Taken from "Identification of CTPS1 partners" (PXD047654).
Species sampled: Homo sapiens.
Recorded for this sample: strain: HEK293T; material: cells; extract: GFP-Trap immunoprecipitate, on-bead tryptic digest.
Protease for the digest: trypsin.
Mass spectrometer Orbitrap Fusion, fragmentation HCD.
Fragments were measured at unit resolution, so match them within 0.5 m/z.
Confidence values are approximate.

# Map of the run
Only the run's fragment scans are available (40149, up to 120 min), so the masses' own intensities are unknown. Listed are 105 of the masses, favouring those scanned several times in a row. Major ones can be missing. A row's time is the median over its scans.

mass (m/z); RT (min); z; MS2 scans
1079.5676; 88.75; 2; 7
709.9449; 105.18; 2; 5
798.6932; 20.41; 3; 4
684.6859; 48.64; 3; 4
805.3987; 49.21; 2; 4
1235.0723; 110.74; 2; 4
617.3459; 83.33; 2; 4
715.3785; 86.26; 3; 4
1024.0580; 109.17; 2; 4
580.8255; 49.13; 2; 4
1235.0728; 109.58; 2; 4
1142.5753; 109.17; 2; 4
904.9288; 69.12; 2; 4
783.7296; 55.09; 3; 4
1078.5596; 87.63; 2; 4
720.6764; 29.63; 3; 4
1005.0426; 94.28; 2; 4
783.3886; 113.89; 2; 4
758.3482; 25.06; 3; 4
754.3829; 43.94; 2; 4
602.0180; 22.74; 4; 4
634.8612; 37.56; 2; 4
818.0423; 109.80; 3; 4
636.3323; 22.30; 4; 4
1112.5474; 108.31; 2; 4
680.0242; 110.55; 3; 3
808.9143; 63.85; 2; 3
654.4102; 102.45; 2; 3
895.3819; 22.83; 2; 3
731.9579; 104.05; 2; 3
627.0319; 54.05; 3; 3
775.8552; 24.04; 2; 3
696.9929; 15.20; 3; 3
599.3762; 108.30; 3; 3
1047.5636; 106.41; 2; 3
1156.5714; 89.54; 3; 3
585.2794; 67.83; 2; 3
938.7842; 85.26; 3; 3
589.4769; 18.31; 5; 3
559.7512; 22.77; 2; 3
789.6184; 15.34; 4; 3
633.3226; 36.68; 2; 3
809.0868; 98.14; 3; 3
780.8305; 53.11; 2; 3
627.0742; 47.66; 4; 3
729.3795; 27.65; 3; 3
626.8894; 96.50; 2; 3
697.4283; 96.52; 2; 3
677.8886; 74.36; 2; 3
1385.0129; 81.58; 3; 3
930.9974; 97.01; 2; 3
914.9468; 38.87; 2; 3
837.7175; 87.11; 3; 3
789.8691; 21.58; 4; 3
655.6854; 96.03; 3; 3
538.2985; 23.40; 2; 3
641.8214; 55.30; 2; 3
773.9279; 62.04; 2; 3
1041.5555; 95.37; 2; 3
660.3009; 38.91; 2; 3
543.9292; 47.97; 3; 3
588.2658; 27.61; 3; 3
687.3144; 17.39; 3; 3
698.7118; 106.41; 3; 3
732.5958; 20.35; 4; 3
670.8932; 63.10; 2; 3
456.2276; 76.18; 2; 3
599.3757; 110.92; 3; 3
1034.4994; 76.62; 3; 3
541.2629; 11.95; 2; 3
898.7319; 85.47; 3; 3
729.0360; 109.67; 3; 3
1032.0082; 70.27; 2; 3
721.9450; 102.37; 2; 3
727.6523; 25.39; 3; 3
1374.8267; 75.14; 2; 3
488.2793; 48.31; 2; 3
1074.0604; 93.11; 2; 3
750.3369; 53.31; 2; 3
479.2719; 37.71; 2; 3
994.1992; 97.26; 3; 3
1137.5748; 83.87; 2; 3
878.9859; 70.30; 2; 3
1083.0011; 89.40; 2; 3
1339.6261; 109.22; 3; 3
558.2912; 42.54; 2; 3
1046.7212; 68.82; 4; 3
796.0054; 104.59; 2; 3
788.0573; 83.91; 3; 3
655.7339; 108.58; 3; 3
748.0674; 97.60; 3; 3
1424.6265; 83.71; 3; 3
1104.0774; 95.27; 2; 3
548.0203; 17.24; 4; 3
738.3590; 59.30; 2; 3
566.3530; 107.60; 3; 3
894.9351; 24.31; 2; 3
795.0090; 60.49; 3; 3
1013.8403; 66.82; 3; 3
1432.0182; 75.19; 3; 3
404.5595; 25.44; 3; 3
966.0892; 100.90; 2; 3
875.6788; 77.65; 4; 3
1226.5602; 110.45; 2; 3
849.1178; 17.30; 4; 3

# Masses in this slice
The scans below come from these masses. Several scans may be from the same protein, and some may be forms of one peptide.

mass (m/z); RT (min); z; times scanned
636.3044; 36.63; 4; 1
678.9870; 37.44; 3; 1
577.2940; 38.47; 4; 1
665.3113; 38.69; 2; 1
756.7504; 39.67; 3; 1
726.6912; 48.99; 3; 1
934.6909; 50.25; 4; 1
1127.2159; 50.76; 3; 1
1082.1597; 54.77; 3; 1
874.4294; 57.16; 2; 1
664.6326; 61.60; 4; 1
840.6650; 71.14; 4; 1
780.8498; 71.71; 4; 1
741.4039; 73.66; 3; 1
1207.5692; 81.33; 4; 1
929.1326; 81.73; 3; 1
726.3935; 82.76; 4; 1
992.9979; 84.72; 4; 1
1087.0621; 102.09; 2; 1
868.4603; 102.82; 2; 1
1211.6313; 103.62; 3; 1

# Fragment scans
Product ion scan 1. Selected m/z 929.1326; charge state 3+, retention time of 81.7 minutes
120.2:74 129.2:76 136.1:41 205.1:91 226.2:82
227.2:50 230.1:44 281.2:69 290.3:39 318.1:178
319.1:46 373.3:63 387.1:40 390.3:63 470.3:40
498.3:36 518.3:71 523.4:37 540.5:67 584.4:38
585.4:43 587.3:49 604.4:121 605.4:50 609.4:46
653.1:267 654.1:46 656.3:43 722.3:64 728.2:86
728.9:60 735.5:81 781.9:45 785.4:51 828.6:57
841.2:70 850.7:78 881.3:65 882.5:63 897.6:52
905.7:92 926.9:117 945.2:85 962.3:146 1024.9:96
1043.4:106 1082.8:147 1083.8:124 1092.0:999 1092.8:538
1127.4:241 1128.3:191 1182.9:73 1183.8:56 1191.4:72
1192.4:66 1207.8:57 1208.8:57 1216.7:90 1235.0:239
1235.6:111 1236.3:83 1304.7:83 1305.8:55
Explained peaks:
m/z 129.2: y1-H2O+
m/z 205.1: b2+
m/z 290.3: a3+
m/z 318.1: b3+
m/z 373.3: y3+
m/z 387.1: b4-H2O+
m/z 587.3: b6-NH3+
m/z 604.4: b6+
m/z 605.4: b6+ M+1
m/z 728.2: y19+++
m/z 828.6: y7+
m/z 897.6: b9+
m/z 945.2: y16++
m/z 1043.4: y18++
m/z 1082.8: y19-H2O++
m/z 1092.0: y19++
m/z 1127.4: y20++
m/z 1191.4: y21++
m/z 1235.0: y22++
Match: M[+15.9949]GLSQAPPVSWNGERESDVVQELLK, good, 90%
Protein: Ubiquitin carboxyl-terminal hydrolase 36 (USP36, Q9P275)

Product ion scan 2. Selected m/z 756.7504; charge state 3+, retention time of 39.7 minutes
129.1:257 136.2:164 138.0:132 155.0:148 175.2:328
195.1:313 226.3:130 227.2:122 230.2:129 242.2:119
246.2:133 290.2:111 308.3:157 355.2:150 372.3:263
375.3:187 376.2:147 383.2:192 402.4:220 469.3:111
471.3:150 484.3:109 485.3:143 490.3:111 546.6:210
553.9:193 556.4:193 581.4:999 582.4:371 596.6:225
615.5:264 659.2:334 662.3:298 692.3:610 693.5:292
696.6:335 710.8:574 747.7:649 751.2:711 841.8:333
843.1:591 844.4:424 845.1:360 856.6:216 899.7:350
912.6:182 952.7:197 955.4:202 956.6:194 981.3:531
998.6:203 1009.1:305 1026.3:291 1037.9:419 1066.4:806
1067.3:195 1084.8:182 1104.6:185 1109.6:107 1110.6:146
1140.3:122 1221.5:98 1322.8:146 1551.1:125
Explained peaks:
m/z 136.2: Y immonium
m/z 175.2: y1+
m/z 195.1: b2+
m/z 290.2: b3-H2O+
m/z 308.3: b3+
m/z 471.3: b4+
m/z 484.3: y4+
m/z 581.4: y5+
m/z 582.4: y5+ M+1
m/z 596.6: b11-H2O++
m/z 662.3: b12++
m/z 692.3: y18+++
m/z 696.6: y6+
m/z 843.1: y15++
m/z 844.4: b15++
m/z 899.7: y16++
m/z 981.3: y17++
m/z 1037.9: y18++
m/z 1066.4: y19++
m/z 1322.8: b12+
Match: HGLYLPTRVTAIHIDPATHR, firm, 99%
Protein: Fatty acid synthase (FASN, P49327)

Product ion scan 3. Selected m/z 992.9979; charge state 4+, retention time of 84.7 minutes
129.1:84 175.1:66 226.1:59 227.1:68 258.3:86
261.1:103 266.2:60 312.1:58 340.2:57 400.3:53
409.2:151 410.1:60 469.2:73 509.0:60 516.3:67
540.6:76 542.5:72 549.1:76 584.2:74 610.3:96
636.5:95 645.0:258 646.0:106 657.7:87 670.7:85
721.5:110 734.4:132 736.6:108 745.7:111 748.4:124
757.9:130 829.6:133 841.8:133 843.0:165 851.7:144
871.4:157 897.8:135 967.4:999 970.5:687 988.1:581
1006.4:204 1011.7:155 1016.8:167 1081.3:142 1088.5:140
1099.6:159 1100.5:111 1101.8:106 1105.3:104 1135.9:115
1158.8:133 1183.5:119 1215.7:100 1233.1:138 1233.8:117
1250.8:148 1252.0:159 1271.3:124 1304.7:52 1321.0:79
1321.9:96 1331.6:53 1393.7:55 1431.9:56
Explained peaks:
m/z 258.3: b2+
m/z 261.1: y2+ or b4++
m/z 516.3: y5+
m/z 721.5: y20+++
m/z 734.4: b6+
m/z 829.6: y8+
m/z 841.8: y15++
m/z 967.4: y18++
m/z 970.5: y27+++
m/z 1016.8: y19++
m/z 1081.3: y20++
m/z 1135.9: b21-H2O++
m/z 1158.8: b10+
m/z 1250.8: y23++
m/z 1331.6: y12+
Match: EQFDTLTPEPPVDPNQEVPPGPPRFQQVPTDALANK, good, 90%
Protein: La-related protein 1 (LARP1, Q6PKG0)

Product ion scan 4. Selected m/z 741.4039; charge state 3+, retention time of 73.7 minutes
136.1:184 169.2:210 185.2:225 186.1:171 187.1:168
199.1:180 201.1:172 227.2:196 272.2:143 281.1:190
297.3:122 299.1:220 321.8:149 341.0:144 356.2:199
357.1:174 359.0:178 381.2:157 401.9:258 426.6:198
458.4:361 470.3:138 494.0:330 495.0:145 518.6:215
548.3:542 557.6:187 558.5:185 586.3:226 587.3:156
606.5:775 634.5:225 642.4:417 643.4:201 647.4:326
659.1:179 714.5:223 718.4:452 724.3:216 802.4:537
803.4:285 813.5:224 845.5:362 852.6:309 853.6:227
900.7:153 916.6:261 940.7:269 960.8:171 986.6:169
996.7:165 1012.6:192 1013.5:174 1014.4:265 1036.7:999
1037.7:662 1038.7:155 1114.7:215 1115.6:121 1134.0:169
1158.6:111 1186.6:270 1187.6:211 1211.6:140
Explained peaks:
m/z 272.2: b2+
m/z 321.8: y6++ or b6-H2O++
m/z 401.9: b8++
m/z 458.4: b9++
m/z 470.3: y4-H2O+ or y9++
m/z 494.0: b10++
m/z 642.4: y6+
m/z 643.4: y6+ M+1
m/z 802.4: b8+
m/z 803.4: b8+ M+1
m/z 852.6: y8+
m/z 986.6: b10+
m/z 1036.7: y10+
m/z 1037.7: y10+ M+1
m/z 1186.6: b12+
m/z 1187.6: b12+ M+1
Match: RDVMASAALAAEPSPLPGSLIR, good, 90%
Protein: 40S small subunit processome assembly factor 1 (FSAF1, Q8NDD1)

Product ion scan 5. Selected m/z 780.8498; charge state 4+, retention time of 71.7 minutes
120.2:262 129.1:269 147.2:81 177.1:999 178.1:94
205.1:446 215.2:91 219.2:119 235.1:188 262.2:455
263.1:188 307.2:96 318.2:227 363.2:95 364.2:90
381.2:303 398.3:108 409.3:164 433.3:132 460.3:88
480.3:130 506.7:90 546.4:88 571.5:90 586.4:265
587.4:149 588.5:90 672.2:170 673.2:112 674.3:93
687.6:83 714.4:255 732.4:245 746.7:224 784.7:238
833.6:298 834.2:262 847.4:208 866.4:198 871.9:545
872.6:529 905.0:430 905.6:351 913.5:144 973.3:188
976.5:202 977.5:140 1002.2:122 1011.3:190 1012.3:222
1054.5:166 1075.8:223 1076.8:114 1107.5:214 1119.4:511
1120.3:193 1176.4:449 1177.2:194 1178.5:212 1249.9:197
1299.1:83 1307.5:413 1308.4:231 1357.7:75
Explained peaks:
m/z 120.2: F immonium
m/z 129.1: y1-H2O+
m/z 147.2: y1+
m/z 177.1: a2+
m/z 205.1: b2+
m/z 262.2: b3+
m/z 318.2: y3+
m/z 381.2: a4+
m/z 409.3: b4+
m/z 433.3: y4+
m/z 480.3: a5+
m/z 546.4: y5+
m/z 714.4: y7-H2O+
m/z 732.4: y7+
m/z 784.7: y22+++
m/z 833.6: y23+++
m/z 847.4: y8+
m/z 866.4: b8-H2O+
m/z 871.9: y24+++
m/z 905.0: y25+++
m/z 976.5: y9+
m/z 977.5: y9+ M+1
m/z 1011.3: y19++
m/z 1075.8: y20++
m/z 1107.5: y10+
m/z 1119.4: y21++
m/z 1176.4: y22++
m/z 1178.5: y11+
m/z 1249.9: y23++
m/z 1307.5: y12+ or y24++
Match: GFGFVDFNSEEDAKAAKEAMEDGEIDGNK, firm, 99%
Protein: Nucleolin (NCL, P19338)

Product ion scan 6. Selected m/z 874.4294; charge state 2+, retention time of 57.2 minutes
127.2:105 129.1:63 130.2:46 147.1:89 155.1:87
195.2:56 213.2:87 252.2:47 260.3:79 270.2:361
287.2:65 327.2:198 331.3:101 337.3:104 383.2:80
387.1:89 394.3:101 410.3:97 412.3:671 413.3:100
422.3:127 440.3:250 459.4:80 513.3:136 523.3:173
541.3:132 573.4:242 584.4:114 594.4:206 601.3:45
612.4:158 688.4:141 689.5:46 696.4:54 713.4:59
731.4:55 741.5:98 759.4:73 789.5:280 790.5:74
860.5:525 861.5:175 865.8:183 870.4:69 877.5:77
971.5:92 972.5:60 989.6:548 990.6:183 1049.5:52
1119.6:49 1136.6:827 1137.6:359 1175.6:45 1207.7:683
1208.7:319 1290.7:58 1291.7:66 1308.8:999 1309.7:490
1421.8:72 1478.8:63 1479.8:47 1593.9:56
Explained peaks:
m/z 127.2: a2+
m/z 129.1: y1-H2O+
m/z 147.1: y1+
m/z 155.1: b2+
m/z 252.2: b3-H2O+
m/z 260.3: y2+
m/z 270.2: b3+
m/z 327.2: b4+
m/z 331.3: y3+
m/z 412.3: a5+
m/z 422.3: b5-H2O+
m/z 440.3: b5+
m/z 459.4: y4+
m/z 513.3: a6+
m/z 523.3: b6-H2O+
m/z 541.3: b6+
m/z 573.4: y5+
m/z 584.4: a7+
m/z 594.4: b7-H2O+
m/z 612.4: b7+
m/z 688.4: y6+
m/z 689.5: y6+ M+1
m/z 741.5: b8-H2O+
m/z 759.4: b8+
m/z 789.5: y7+
m/z 790.5: y7+ M+1
m/z 860.5: y8+
m/z 861.5: y8+ M+1
m/z 865.8: p-H2O++
m/z 870.4: b9-H2O+
m/z 971.5: y9-H2O+
m/z 989.6: y9+
m/z 990.6: y9+ M+1
m/z 1119.6: y10-NH3+
m/z 1136.6: y10+
m/z 1137.6: y10+ M+1
m/z 1175.6: b12+
m/z 1207.7: y11+
m/z 1208.7: y11+ M+1
m/z 1290.7: y12-H2O+
m/z 1291.7: y12-NH3+
m/z 1308.8: y12+
m/z 1309.7: y12+ M+1
m/z 1421.8: y13+
m/z 1478.8: y14+
m/z 1479.8: y14+ M+1
m/z 1593.9: y15+
Match: GPDGLTAFEATDNQAIK, firm, 99%
Protein: Myotrophin (MTPN, P58546)

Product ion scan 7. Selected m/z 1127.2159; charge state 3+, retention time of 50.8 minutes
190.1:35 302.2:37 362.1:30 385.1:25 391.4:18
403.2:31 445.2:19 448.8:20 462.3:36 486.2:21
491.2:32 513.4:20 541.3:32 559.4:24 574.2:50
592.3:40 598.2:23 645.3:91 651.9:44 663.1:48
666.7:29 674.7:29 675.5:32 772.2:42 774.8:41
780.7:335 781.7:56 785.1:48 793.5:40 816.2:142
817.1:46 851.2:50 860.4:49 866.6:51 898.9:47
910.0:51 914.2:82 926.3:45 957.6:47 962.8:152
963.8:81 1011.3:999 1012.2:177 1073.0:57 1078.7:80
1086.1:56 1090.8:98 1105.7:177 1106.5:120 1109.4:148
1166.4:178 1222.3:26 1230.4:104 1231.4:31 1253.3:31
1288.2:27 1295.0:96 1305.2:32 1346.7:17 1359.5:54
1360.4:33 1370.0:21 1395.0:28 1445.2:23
Explained peaks:
m/z 190.1: b1+
m/z 362.1: b3+
m/z 448.8: y8++
m/z 491.2: b4+
m/z 541.3: y11++
m/z 574.2: b5-H2O+
m/z 592.3: b5+
m/z 645.3: b6-H2O+
m/z 663.1: b6+
m/z 780.7: y17++
m/z 816.2: y18++
m/z 914.2: y20++
m/z 962.8: y21++
m/z 1011.3: y22++
m/z 1109.4: y24++
m/z 1166.4: y26++
m/z 1230.4: y27++
m/z 1295.0: y28++
m/z 1395.0: y30++
m/z 1445.2: y31++
Match: [+42.0106]-M[+15.9949]DGETAEEQGGPVPPPVAPGGPGLGGAPGGRREPK, firm, 99%
Protein: MAP kinase-activated protein kinase 3 (MAPKAPK3, Q16644)

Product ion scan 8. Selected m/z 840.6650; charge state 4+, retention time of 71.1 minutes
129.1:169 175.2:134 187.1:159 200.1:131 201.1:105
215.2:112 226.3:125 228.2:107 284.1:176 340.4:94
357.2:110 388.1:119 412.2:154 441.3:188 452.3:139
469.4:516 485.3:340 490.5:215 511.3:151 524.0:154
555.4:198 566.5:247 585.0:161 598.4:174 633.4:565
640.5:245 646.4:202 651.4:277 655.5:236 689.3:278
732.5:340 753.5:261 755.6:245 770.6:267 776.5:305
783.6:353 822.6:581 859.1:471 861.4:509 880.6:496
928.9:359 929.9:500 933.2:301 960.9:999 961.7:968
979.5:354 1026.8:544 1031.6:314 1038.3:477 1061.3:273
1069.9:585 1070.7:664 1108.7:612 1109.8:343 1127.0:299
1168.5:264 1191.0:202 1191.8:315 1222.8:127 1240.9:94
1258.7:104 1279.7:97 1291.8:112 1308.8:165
Explained peaks:
m/z 175.2: y1+
m/z 284.1: b5++
m/z 388.1: y3+
m/z 452.3: b4-NH3+
m/z 469.4: b4+
m/z 490.5: b9++
m/z 566.5: b5+
m/z 585.0: y11++
m/z 633.4: y6+
m/z 732.5: y7+
m/z 822.6: b15++
m/z 859.1: y16++
m/z 861.4: y8+
m/z 880.6: b8+
m/z 928.9: b26+++
m/z 960.9: y18++
m/z 979.5: b9+
m/z 1026.8: y19++
m/z 1031.6: y10+
m/z 1069.9: y20++
m/z 1108.7: b10+
m/z 1109.8: b10+ M+1
m/z 1127.0: y21++
m/z 1168.5: y11+
m/z 1191.0: y22++
m/z 1240.9: y23++
m/z 1279.7: y12-NH3+
m/z 1291.8: b12-NH3+
m/z 1308.8: b12+
Match: KLNIPADQVELSMGM[+15.9949]SADFQHAVEVGSTNVR, fair, 70%; or KLNIPADQVELSM[+15.9949]GMSADFQHAVEVGSTNVR, speculative, 30%
Same sequence; the site is what is uncertain.
Protein: Pyridoxal phosphate homeostasis protein (PLPBP, O94903)

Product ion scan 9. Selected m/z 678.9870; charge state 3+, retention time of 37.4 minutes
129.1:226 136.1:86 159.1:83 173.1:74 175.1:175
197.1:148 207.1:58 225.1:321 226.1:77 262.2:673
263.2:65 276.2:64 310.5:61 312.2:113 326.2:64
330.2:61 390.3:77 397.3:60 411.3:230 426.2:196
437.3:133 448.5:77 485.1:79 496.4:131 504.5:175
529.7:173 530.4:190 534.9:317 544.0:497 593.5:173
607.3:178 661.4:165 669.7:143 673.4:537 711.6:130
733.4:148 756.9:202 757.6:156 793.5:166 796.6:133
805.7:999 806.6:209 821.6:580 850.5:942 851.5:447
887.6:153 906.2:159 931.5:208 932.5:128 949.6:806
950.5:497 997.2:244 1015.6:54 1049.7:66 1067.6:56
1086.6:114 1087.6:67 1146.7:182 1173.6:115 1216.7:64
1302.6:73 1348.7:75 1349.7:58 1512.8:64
Explained peaks:
m/z 159.1: W immonium
m/z 175.1: y1+
m/z 197.1: a2+
m/z 207.1: b2-H2O+
m/z 225.1: b2+
m/z 262.2: y2+
m/z 312.2: b3+
m/z 397.3: y6++
m/z 426.2: b4+
m/z 534.9: b10-H2O++ or y9-H2O++
m/z 544.0: y9++ or b10++
m/z 593.5: b11++
m/z 607.3: y5+
m/z 673.4: p-H2O+++
m/z 733.4: b7+
m/z 756.9: y13++
m/z 793.5: y6+
m/z 796.6: y14-H2O++
m/z 805.7: y14++
m/z 850.5: y7+
m/z 851.5: y7+ M+1
m/z 887.6: b16++
m/z 906.2: y16++
m/z 1086.6: y9+ or b10+
m/z 1173.6: y10+
m/z 1302.6: y11+
m/z 1512.8: y13+
Match: HSSNPPLESHVGWVMDSR, firm, 99%
Protein: La-related protein 1 (LARP1, Q6PKG0)

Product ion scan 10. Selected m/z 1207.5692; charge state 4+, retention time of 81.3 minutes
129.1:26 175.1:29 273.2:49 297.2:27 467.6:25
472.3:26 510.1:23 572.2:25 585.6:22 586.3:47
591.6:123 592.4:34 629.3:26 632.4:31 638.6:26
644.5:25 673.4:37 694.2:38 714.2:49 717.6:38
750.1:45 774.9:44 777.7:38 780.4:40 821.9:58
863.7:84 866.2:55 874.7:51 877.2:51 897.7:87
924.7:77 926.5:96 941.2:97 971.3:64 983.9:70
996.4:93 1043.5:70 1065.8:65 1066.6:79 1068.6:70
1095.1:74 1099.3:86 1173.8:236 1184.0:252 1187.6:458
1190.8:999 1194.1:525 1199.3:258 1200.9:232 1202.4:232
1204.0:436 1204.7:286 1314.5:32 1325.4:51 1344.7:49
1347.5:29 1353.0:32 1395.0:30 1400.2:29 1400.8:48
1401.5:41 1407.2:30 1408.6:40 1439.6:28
Explained peaks: no assignments
Match: none found

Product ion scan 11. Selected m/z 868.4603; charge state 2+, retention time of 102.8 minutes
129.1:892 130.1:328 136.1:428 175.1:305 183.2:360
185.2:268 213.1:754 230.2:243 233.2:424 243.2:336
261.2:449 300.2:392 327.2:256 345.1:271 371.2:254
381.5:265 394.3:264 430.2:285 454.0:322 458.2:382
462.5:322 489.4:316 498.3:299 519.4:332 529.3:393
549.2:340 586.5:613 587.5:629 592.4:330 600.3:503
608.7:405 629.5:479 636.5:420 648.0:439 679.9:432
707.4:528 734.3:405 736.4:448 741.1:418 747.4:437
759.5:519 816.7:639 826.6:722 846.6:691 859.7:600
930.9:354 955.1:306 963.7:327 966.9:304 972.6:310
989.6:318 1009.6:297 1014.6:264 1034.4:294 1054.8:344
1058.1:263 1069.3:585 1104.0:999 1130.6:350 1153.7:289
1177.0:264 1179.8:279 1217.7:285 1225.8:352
Explained peaks:
m/z 230.2: b2+
m/z 327.2: b3-H2O+
m/z 345.1: b3+
m/z 430.2: a4+
m/z 458.2: b4+
m/z 529.3: b5+
m/z 600.3: b6+
m/z 747.4: b7+
m/z 846.6: b8+
m/z 859.7: p-H2O++
m/z 989.6: y9+
Match: KTDIAAFVKEILGEDS, firm, 99%
Protein: Dual specificity mitogen-activated protein kinase kinase 3 (MAP2K3, P46734)

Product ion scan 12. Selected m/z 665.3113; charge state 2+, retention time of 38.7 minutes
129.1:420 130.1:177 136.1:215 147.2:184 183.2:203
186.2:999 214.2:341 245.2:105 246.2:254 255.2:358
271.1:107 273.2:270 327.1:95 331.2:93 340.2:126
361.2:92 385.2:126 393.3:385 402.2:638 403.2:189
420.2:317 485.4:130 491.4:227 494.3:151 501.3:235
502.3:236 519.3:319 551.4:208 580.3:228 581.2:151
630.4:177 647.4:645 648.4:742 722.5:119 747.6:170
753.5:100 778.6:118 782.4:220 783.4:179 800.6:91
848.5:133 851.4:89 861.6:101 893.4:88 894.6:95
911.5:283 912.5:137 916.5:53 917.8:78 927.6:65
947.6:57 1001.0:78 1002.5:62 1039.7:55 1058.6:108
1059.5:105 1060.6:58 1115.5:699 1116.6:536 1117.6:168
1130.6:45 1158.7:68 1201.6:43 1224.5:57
Explained peaks:
m/z 129.1: y1-H2O+
m/z 147.2: y1+
m/z 186.2: a2+
m/z 214.2: b2+
m/z 271.1: b3+
m/z 519.3: a5+
m/z 580.3: y6+
m/z 782.4: y8+
m/z 911.5: y9+
m/z 912.5: y9+ M+1
m/z 947.6: b10-NH3+
m/z 1058.6: y10+
m/z 1115.5: y11+
m/z 1116.6: y11+ M+1
Match: NVGFESDTGGAFK isolated at M+1, good, 90%

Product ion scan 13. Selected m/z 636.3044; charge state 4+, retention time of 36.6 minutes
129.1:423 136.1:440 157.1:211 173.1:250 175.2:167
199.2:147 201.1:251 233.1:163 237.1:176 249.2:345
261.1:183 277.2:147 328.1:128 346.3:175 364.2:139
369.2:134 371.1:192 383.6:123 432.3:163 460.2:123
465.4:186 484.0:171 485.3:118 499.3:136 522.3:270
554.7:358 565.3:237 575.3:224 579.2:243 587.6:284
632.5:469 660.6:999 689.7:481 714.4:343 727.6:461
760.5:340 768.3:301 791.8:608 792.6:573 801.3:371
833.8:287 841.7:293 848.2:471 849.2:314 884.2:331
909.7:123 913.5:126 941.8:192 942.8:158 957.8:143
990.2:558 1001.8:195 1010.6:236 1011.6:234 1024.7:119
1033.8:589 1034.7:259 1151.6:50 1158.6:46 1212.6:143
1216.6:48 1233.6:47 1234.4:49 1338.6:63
Explained peaks:
m/z 136.1: Y immonium
m/z 157.1: y1-H2O+
m/z 173.1: a2+
m/z 175.2: y1+
m/z 201.1: b2+
m/z 346.3: b3-H2O+
m/z 364.2: b3+
m/z 432.3: y3+
m/z 485.3: y12+++
m/z 554.7: y9++
m/z 660.6: y17+++
m/z 689.7: y18+++
m/z 727.6: y12++
m/z 791.8: y13++
m/z 848.2: y14++
m/z 884.2: y15++
m/z 941.8: y16++
m/z 990.2: y17++
m/z 1024.7: y18-H2O++
m/z 1033.8: y18++
m/z 1338.6: y11+
Match: VTYLSPDAIEDTESQKAM[+15.9949]DKER, firm, 99%
Protein: Secretion-regulating guanine nucleotide exchange factor (SERGEF, Q9UGK8)

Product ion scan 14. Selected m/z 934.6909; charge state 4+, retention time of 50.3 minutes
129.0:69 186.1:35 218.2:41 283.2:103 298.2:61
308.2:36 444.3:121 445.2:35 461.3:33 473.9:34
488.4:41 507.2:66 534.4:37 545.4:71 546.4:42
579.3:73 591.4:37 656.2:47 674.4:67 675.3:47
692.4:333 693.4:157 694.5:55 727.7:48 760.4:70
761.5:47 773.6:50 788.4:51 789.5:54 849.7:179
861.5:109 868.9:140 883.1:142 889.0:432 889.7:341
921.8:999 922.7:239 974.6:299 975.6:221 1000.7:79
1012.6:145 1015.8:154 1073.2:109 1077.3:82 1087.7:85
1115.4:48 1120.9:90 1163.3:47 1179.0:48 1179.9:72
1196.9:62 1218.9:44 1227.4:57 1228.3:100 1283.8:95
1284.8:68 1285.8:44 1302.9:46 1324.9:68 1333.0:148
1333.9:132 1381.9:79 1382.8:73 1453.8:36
Explained peaks:
m/z 218.2: y2+
m/z 444.3: y4+
m/z 445.2: y4+ M+1
m/z 545.4: y5+
m/z 579.3: b5+
m/z 692.4: b6+
m/z 693.4: b6+ M+1
m/z 789.5: b7+
m/z 889.0: y16++ or y26-H3PO4+++
m/z 921.8: y26+++
m/z 974.6: b9+
m/z 975.6: b9+ M+1
m/z 1012.6: y10+
m/z 1015.8: y29+++ or b29-H2O+++
m/z 1077.3: y20++
m/z 1120.9: y21++
m/z 1179.0: y23-H3PO4++
m/z 1228.3: y23++
m/z 1333.0: y25++ or y26-H3PO4++
m/z 1381.9: y26++
Match: TGKEYIPGQPPLSQSSDSSPTRNS[+79.9663]EPAGLETPEAK, fair, 75%; or TGKEYIPGQPPLSQSSDSS[+79.9663]PTRNSEPAGLETPEAK, speculative, 10%; or TGKEYIPGQPPLSQSSDSSPT[+79.9663]RNSEPAGLETPEAK, speculative, 10%
Same sequence; the site is what is uncertain.
Protein: Bifunctional glutamate/proline--tRNA ligase (EPRS1, P07814)

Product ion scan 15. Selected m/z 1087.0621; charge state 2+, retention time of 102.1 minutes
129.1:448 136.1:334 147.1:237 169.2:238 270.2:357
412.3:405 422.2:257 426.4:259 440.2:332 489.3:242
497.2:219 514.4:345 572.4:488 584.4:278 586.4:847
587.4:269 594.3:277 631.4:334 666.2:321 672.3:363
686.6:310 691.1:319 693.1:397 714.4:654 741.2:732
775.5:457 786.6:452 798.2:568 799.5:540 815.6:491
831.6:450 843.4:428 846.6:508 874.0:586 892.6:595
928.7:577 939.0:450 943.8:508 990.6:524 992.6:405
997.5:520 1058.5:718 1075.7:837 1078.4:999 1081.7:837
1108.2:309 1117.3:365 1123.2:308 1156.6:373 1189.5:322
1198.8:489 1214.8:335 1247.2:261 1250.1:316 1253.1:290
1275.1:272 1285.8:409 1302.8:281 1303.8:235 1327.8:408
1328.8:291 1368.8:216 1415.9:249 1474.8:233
Relative to scan 6, the neutral mass is about 425.27 Da heavier. The peaks in common include scan 6's b3+ and b5+. Moved by the same mass: scan 6's y1+ to 572.4 (y5+ here), y7+ to 1214.8 (y11+ here), y8+ to 1285.8 (y12+ here).
Explained peaks:
m/z 129.1: y1-H2O+
m/z 147.1: y1+
m/z 270.2: b3+
m/z 422.2: b5-H2O+
m/z 426.4: y4-H2O+
m/z 440.2: b5+
m/z 572.4: y5+
m/z 584.4: a7+
m/z 594.3: b7-H2O+
m/z 1058.5: y20++
m/z 1078.4: p-H2O++
m/z 1214.8: y11+
m/z 1285.8: y12+
Match: GPDGLTAFEATDNQAIKALLQ, good, 90%
Protein: Myotrophin (MTPN, P58546)

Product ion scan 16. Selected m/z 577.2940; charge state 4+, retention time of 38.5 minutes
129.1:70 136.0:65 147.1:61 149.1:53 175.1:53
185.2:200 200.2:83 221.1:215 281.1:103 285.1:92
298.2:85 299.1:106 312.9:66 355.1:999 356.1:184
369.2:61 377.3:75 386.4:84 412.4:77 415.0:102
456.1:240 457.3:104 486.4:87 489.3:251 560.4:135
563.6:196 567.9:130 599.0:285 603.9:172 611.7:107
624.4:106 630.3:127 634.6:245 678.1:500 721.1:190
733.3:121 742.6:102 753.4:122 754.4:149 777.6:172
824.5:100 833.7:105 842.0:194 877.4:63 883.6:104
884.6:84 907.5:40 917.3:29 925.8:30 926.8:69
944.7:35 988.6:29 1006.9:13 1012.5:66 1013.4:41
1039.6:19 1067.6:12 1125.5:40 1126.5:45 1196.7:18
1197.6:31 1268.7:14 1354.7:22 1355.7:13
Explained peaks:
m/z 129.1: y1-H2O+
m/z 147.1: y1+
m/z 185.2: a2+
m/z 456.1: b4+
m/z 489.3: y3+
m/z 560.4: y4+
m/z 563.6: y9++
m/z 599.0: y10++
m/z 624.4: b6+
m/z 634.6: y11++
m/z 678.1: y12++
m/z 721.1: b20+++
m/z 753.4: b7+
m/z 754.4: y6+
m/z 777.6: y14++
m/z 824.5: b8+
m/z 842.0: y15++
m/z 877.4: y16++
m/z 883.6: y7+
m/z 1012.5: y8+
m/z 1013.4: y8+ M+1
m/z 1039.6: b10+
m/z 1125.5: y9+
m/z 1196.7: y10+
m/z 1354.7: y12+
m/z 1355.7: y12+ M+1
Match: VIENPAEAQSAALEEGHAWRK, firm, 99%
Protein: Growth factor receptor-bound protein 10 (GRB10, Q13322)

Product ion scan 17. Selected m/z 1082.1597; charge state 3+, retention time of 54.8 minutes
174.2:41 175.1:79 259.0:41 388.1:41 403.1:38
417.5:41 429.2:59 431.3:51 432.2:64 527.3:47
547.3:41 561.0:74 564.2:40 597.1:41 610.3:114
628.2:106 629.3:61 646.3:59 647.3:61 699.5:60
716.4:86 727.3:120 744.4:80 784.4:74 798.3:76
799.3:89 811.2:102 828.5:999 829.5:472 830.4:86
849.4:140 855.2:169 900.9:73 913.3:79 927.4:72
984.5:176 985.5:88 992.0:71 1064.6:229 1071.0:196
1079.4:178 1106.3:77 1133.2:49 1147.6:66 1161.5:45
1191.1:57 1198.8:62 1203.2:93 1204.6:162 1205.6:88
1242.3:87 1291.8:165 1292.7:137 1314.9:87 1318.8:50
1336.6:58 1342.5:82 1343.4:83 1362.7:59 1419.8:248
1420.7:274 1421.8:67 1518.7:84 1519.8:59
Explained peaks:
m/z 174.2: b1+
m/z 175.1: y1+
m/z 432.2: b3+
m/z 561.0: b4+
m/z 647.3: a6+
m/z 744.4: b7-H2O+
m/z 828.5: y26+++
m/z 849.4: b8+
m/z 855.2: y16++
m/z 1071.0: y21++
m/z 1106.3: y22++
m/z 1198.8: y25++
m/z 1242.3: y26++
m/z 1342.5: y29++
m/z 1518.7: b17-H2O+
m/z 1519.8: b17-H2O+ M+1
Match: [+42.0106]-MEEEGGSSGGAAGTSADGGDGGEQLLTVKHELR, good, 90%
Protein: Ribosomal protein S6 kinase alpha-5 (RPS6KA5, O75582)

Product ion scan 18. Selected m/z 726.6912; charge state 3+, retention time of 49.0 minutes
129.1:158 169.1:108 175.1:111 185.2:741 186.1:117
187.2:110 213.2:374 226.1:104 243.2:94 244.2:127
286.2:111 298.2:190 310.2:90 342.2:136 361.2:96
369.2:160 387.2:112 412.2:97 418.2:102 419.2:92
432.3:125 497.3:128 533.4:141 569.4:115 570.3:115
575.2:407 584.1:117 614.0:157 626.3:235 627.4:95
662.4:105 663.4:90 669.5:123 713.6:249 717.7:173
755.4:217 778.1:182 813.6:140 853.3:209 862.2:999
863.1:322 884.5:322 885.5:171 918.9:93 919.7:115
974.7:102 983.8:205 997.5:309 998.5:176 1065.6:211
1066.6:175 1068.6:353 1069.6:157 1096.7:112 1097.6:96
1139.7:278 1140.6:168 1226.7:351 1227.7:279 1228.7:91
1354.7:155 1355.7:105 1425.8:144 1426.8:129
Against scan 16, this peptide measures about 128.10 Da lighter. Shifted by that mass: scan 16's y3+ to 361.2 (y2+ here), y4+ to 432.3 (y3+ here), y6+ to 626.3 (y5+ here), y7+ to 755.4 (y6+ here), y8+ to 884.5 (y7+ here).
Explained peaks:
m/z 175.1: y1+
m/z 185.2: a2+
m/z 213.2: b2+
m/z 342.2: b3+
m/z 361.2: y2+
m/z 432.3: y3+
m/z 569.4: y4+
m/z 575.2: y16+++
m/z 614.0: y11++
m/z 626.3: y5+
m/z 627.4: y5+ M+1
m/z 713.6: y13++
m/z 755.4: y6+
m/z 778.1: y14++
m/z 813.6: y15++
m/z 862.2: y16++
m/z 884.5: y7+
m/z 885.5: y7+ M+1
m/z 918.9: y17++
m/z 974.7: y18-H2O++
m/z 983.8: y18++
m/z 997.5: y8+
m/z 998.5: y8+ M+1
m/z 1068.6: y9+
m/z 1069.6: y9+ M+1
m/z 1139.7: y10+
m/z 1140.6: y10+ M+1
m/z 1226.7: y11+
m/z 1227.7: y11+ M+1
m/z 1354.7: y12+
m/z 1355.7: y12+ M+1
m/z 1425.8: y13+
m/z 1426.8: y13+ M+1
Match: VIENPAEAQSAALEEGHAWR, firm, 99%
Protein: Growth factor receptor-bound protein 10 (GRB10, Q13322)

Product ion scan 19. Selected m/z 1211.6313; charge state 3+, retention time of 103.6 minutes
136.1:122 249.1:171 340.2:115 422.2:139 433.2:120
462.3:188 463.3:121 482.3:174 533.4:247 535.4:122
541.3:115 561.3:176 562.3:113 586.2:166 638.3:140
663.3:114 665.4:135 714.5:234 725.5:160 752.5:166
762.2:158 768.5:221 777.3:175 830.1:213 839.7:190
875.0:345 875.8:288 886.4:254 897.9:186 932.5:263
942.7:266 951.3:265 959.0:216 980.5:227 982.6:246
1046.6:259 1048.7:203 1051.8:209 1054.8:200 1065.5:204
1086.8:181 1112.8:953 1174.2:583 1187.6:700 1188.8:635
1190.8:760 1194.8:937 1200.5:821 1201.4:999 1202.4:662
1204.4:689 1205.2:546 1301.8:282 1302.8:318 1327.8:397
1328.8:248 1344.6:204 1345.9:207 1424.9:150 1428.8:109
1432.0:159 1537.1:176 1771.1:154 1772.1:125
Explained peaks:
m/z 136.1: Y immonium
m/z 249.1: a2+
m/z 462.3: b4+
m/z 482.3: y4+
m/z 533.4: a5+
m/z 561.3: b5+
m/z 638.3: y6+
m/z 752.5: y7+
m/z 839.7: b16++
m/z 875.0: b17++
m/z 942.7: y17++
m/z 980.5: b19++
m/z 1046.6: y9+
m/z 1201.4: b23++
m/z 1327.8: b12+
m/z 1328.8: b12+ M+1
m/z 1344.6: y12+
m/z 1424.9: b13+
m/z 1771.1: y16+
m/z 1772.1: y16+ M+1
Match: YLQGVPEGVRDLPPGVALPLESNLAFM[+15.9949]NGVSFTK isolated at M+1, speculative, 30%; or YLQGVPEGVRDLPPGVALPLESN[+0.9840]LAFM[+15.9949]NGVSFTK, speculative, 5%
Protein: Iron-sulfur cluster assembly factor IBA57, mitochondrial (IBA57, Q5T440), if the peptide is right

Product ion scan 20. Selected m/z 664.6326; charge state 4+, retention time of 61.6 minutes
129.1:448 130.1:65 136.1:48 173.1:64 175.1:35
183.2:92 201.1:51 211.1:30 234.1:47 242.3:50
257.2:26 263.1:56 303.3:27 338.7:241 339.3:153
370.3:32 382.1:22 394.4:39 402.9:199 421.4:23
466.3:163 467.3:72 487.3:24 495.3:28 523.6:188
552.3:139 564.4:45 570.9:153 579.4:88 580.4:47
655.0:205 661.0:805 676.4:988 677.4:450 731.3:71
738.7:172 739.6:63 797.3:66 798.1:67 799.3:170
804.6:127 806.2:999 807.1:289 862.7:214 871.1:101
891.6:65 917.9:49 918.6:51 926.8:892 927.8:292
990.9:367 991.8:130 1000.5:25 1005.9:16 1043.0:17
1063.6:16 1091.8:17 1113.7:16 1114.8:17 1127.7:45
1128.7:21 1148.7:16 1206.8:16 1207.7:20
Explained peaks:
m/z 136.1: Y immonium
m/z 175.1: y1+
m/z 234.1: a2+
m/z 303.3: y2+
m/z 338.7: y5++
m/z 402.9: y6++
m/z 466.3: y3+
m/z 523.6: y8++
m/z 579.4: y4+
m/z 661.0: b17+++
m/z 676.4: y5+
m/z 677.4: y5+ M+1
m/z 799.3: y20+++
m/z 804.6: y6+
m/z 806.2: b14++
m/z 862.7: b15++
m/z 926.8: b16++
m/z 990.9: b17++
Match: NFDLRPGVIVRDLDLKKPIYQR, firm, 99%
Protein: S-adenosylmethionine synthase isoform type-2 (MAT2A, P31153)

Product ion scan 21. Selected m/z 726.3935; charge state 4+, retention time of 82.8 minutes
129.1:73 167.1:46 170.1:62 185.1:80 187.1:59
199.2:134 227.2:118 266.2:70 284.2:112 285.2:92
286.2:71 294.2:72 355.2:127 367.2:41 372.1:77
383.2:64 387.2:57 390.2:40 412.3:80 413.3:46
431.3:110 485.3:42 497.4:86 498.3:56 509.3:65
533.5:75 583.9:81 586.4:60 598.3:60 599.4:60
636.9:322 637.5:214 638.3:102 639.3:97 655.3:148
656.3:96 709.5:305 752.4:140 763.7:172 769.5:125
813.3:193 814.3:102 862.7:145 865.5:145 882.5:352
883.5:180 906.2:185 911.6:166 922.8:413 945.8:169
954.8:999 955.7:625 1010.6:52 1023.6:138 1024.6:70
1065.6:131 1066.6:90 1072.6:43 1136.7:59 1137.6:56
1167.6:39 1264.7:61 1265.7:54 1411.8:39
Explained peaks:
m/z 129.1: y1-H2O+
m/z 199.2: a2+
m/z 227.2: b2+
m/z 294.2: y2+
m/z 355.2: b3+
m/z 412.3: y6++
m/z 431.3: y3+
m/z 509.3: y12+++
m/z 598.3: b5+
m/z 636.9: y16+++
m/z 655.3: b6+
m/z 763.7: y12++
m/z 769.5: y20+++
m/z 813.3: y13++
m/z 862.7: y14++
m/z 865.5: b8-NH3+
m/z 882.5: b8+
m/z 883.5: b8+ M+1
m/z 906.2: y15++
m/z 954.8: y16++
m/z 1023.6: y8+
m/z 1024.6: y8+ M+1
m/z 1136.7: y9+
m/z 1264.7: y10+
m/z 1411.8: y11+
Match: LLQDQGLNIPSVVNFQIISTYKHM[+15.9949]K, firm, 99%
Protein: Zinc finger CCCH-type antiviral protein 1-like (ZC3HAV1L, Q96H79)

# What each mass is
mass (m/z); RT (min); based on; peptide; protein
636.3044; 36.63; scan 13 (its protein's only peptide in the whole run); VTYLSPDAIEDTESQKAM[+15.9949]DKER; SERGEF (rests on one peptide)
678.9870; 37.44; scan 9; HSSNPPLESHVGWVMDSR; LARP1
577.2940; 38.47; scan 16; VIENPAEAQSAALEEGHAWRK; GRB10
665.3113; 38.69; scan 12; NVGFESDTGGAFK isolated at M+1; -
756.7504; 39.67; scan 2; HGLYLPTRVTAIHIDPATHR; FASN
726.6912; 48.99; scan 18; VIENPAEAQSAALEEGHAWR; GRB10
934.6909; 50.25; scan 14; TGKEYIPGQPPLSQSSDSSPTRNS[+79.9663]EPAGLETPEAK (site uncertain); EPRS1
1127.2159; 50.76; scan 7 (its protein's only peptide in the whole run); [+42.0106]-M[+15.9949]DGETAEEQGGPVPPPVAPGGPGLGGAPGGRREPK; MAPKAPK3 (rests on one peptide)
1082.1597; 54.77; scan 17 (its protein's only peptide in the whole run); [+42.0106]-MEEEGGSSGGAAGTSADGGDGGEQLLTVKHELR; RPS6KA5 (rests on one peptide)
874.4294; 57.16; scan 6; GPDGLTAFEATDNQAIK; MTPN
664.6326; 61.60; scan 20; NFDLRPGVIVRDLDLKKPIYQR; MAT2A
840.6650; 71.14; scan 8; KLNIPADQVELSMGM[+15.9949]SADFQHAVEVGSTNVR (site uncertain); PLPBP
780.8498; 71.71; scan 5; GFGFVDFNSEEDAKAAKEAMEDGEIDGNK; NCL
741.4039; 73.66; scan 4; RDVMASAALAAEPSPLPGSLIR; FSAF1
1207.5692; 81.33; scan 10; not assigned; -
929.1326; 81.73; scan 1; M[+15.9949]GLSQAPPVSWNGERESDVVQELLK; USP36
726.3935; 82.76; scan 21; LLQDQGLNIPSVVNFQIISTYKHM[+15.9949]K; ZC3HAV1L
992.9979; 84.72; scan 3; EQFDTLTPEPPVDPNQEVPPGPPRFQQVPTDALANK; LARP1
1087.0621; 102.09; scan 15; GPDGLTAFEATDNQAIKALLQ; MTPN
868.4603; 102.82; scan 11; KTDIAAFVKEILGEDS; MAP2K3
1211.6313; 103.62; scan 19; YLQGVPEGVRDLPPGVALPLESNLAFM[+15.9949]NGVSFTK isolated at M+1 (only a guess); IBA57, if the peptide is right

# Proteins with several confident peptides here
- Scans 3 and 9: 2 peptides of La-related protein 1 (LARP1, Q6PKG0). These scans cover residues 718-753 and 822-839 of its 1096 residues.
- Scans 6 and 15: 2 peptides of Myotrophin (MTPN, P58546). These scans cover residues 98-118 of its 118 residues.
- Scans 16 and 18: 2 peptides of Growth factor receptor-bound protein 10 (GRB10, Q13322). These scans cover residues 444-464 of its 594 residues.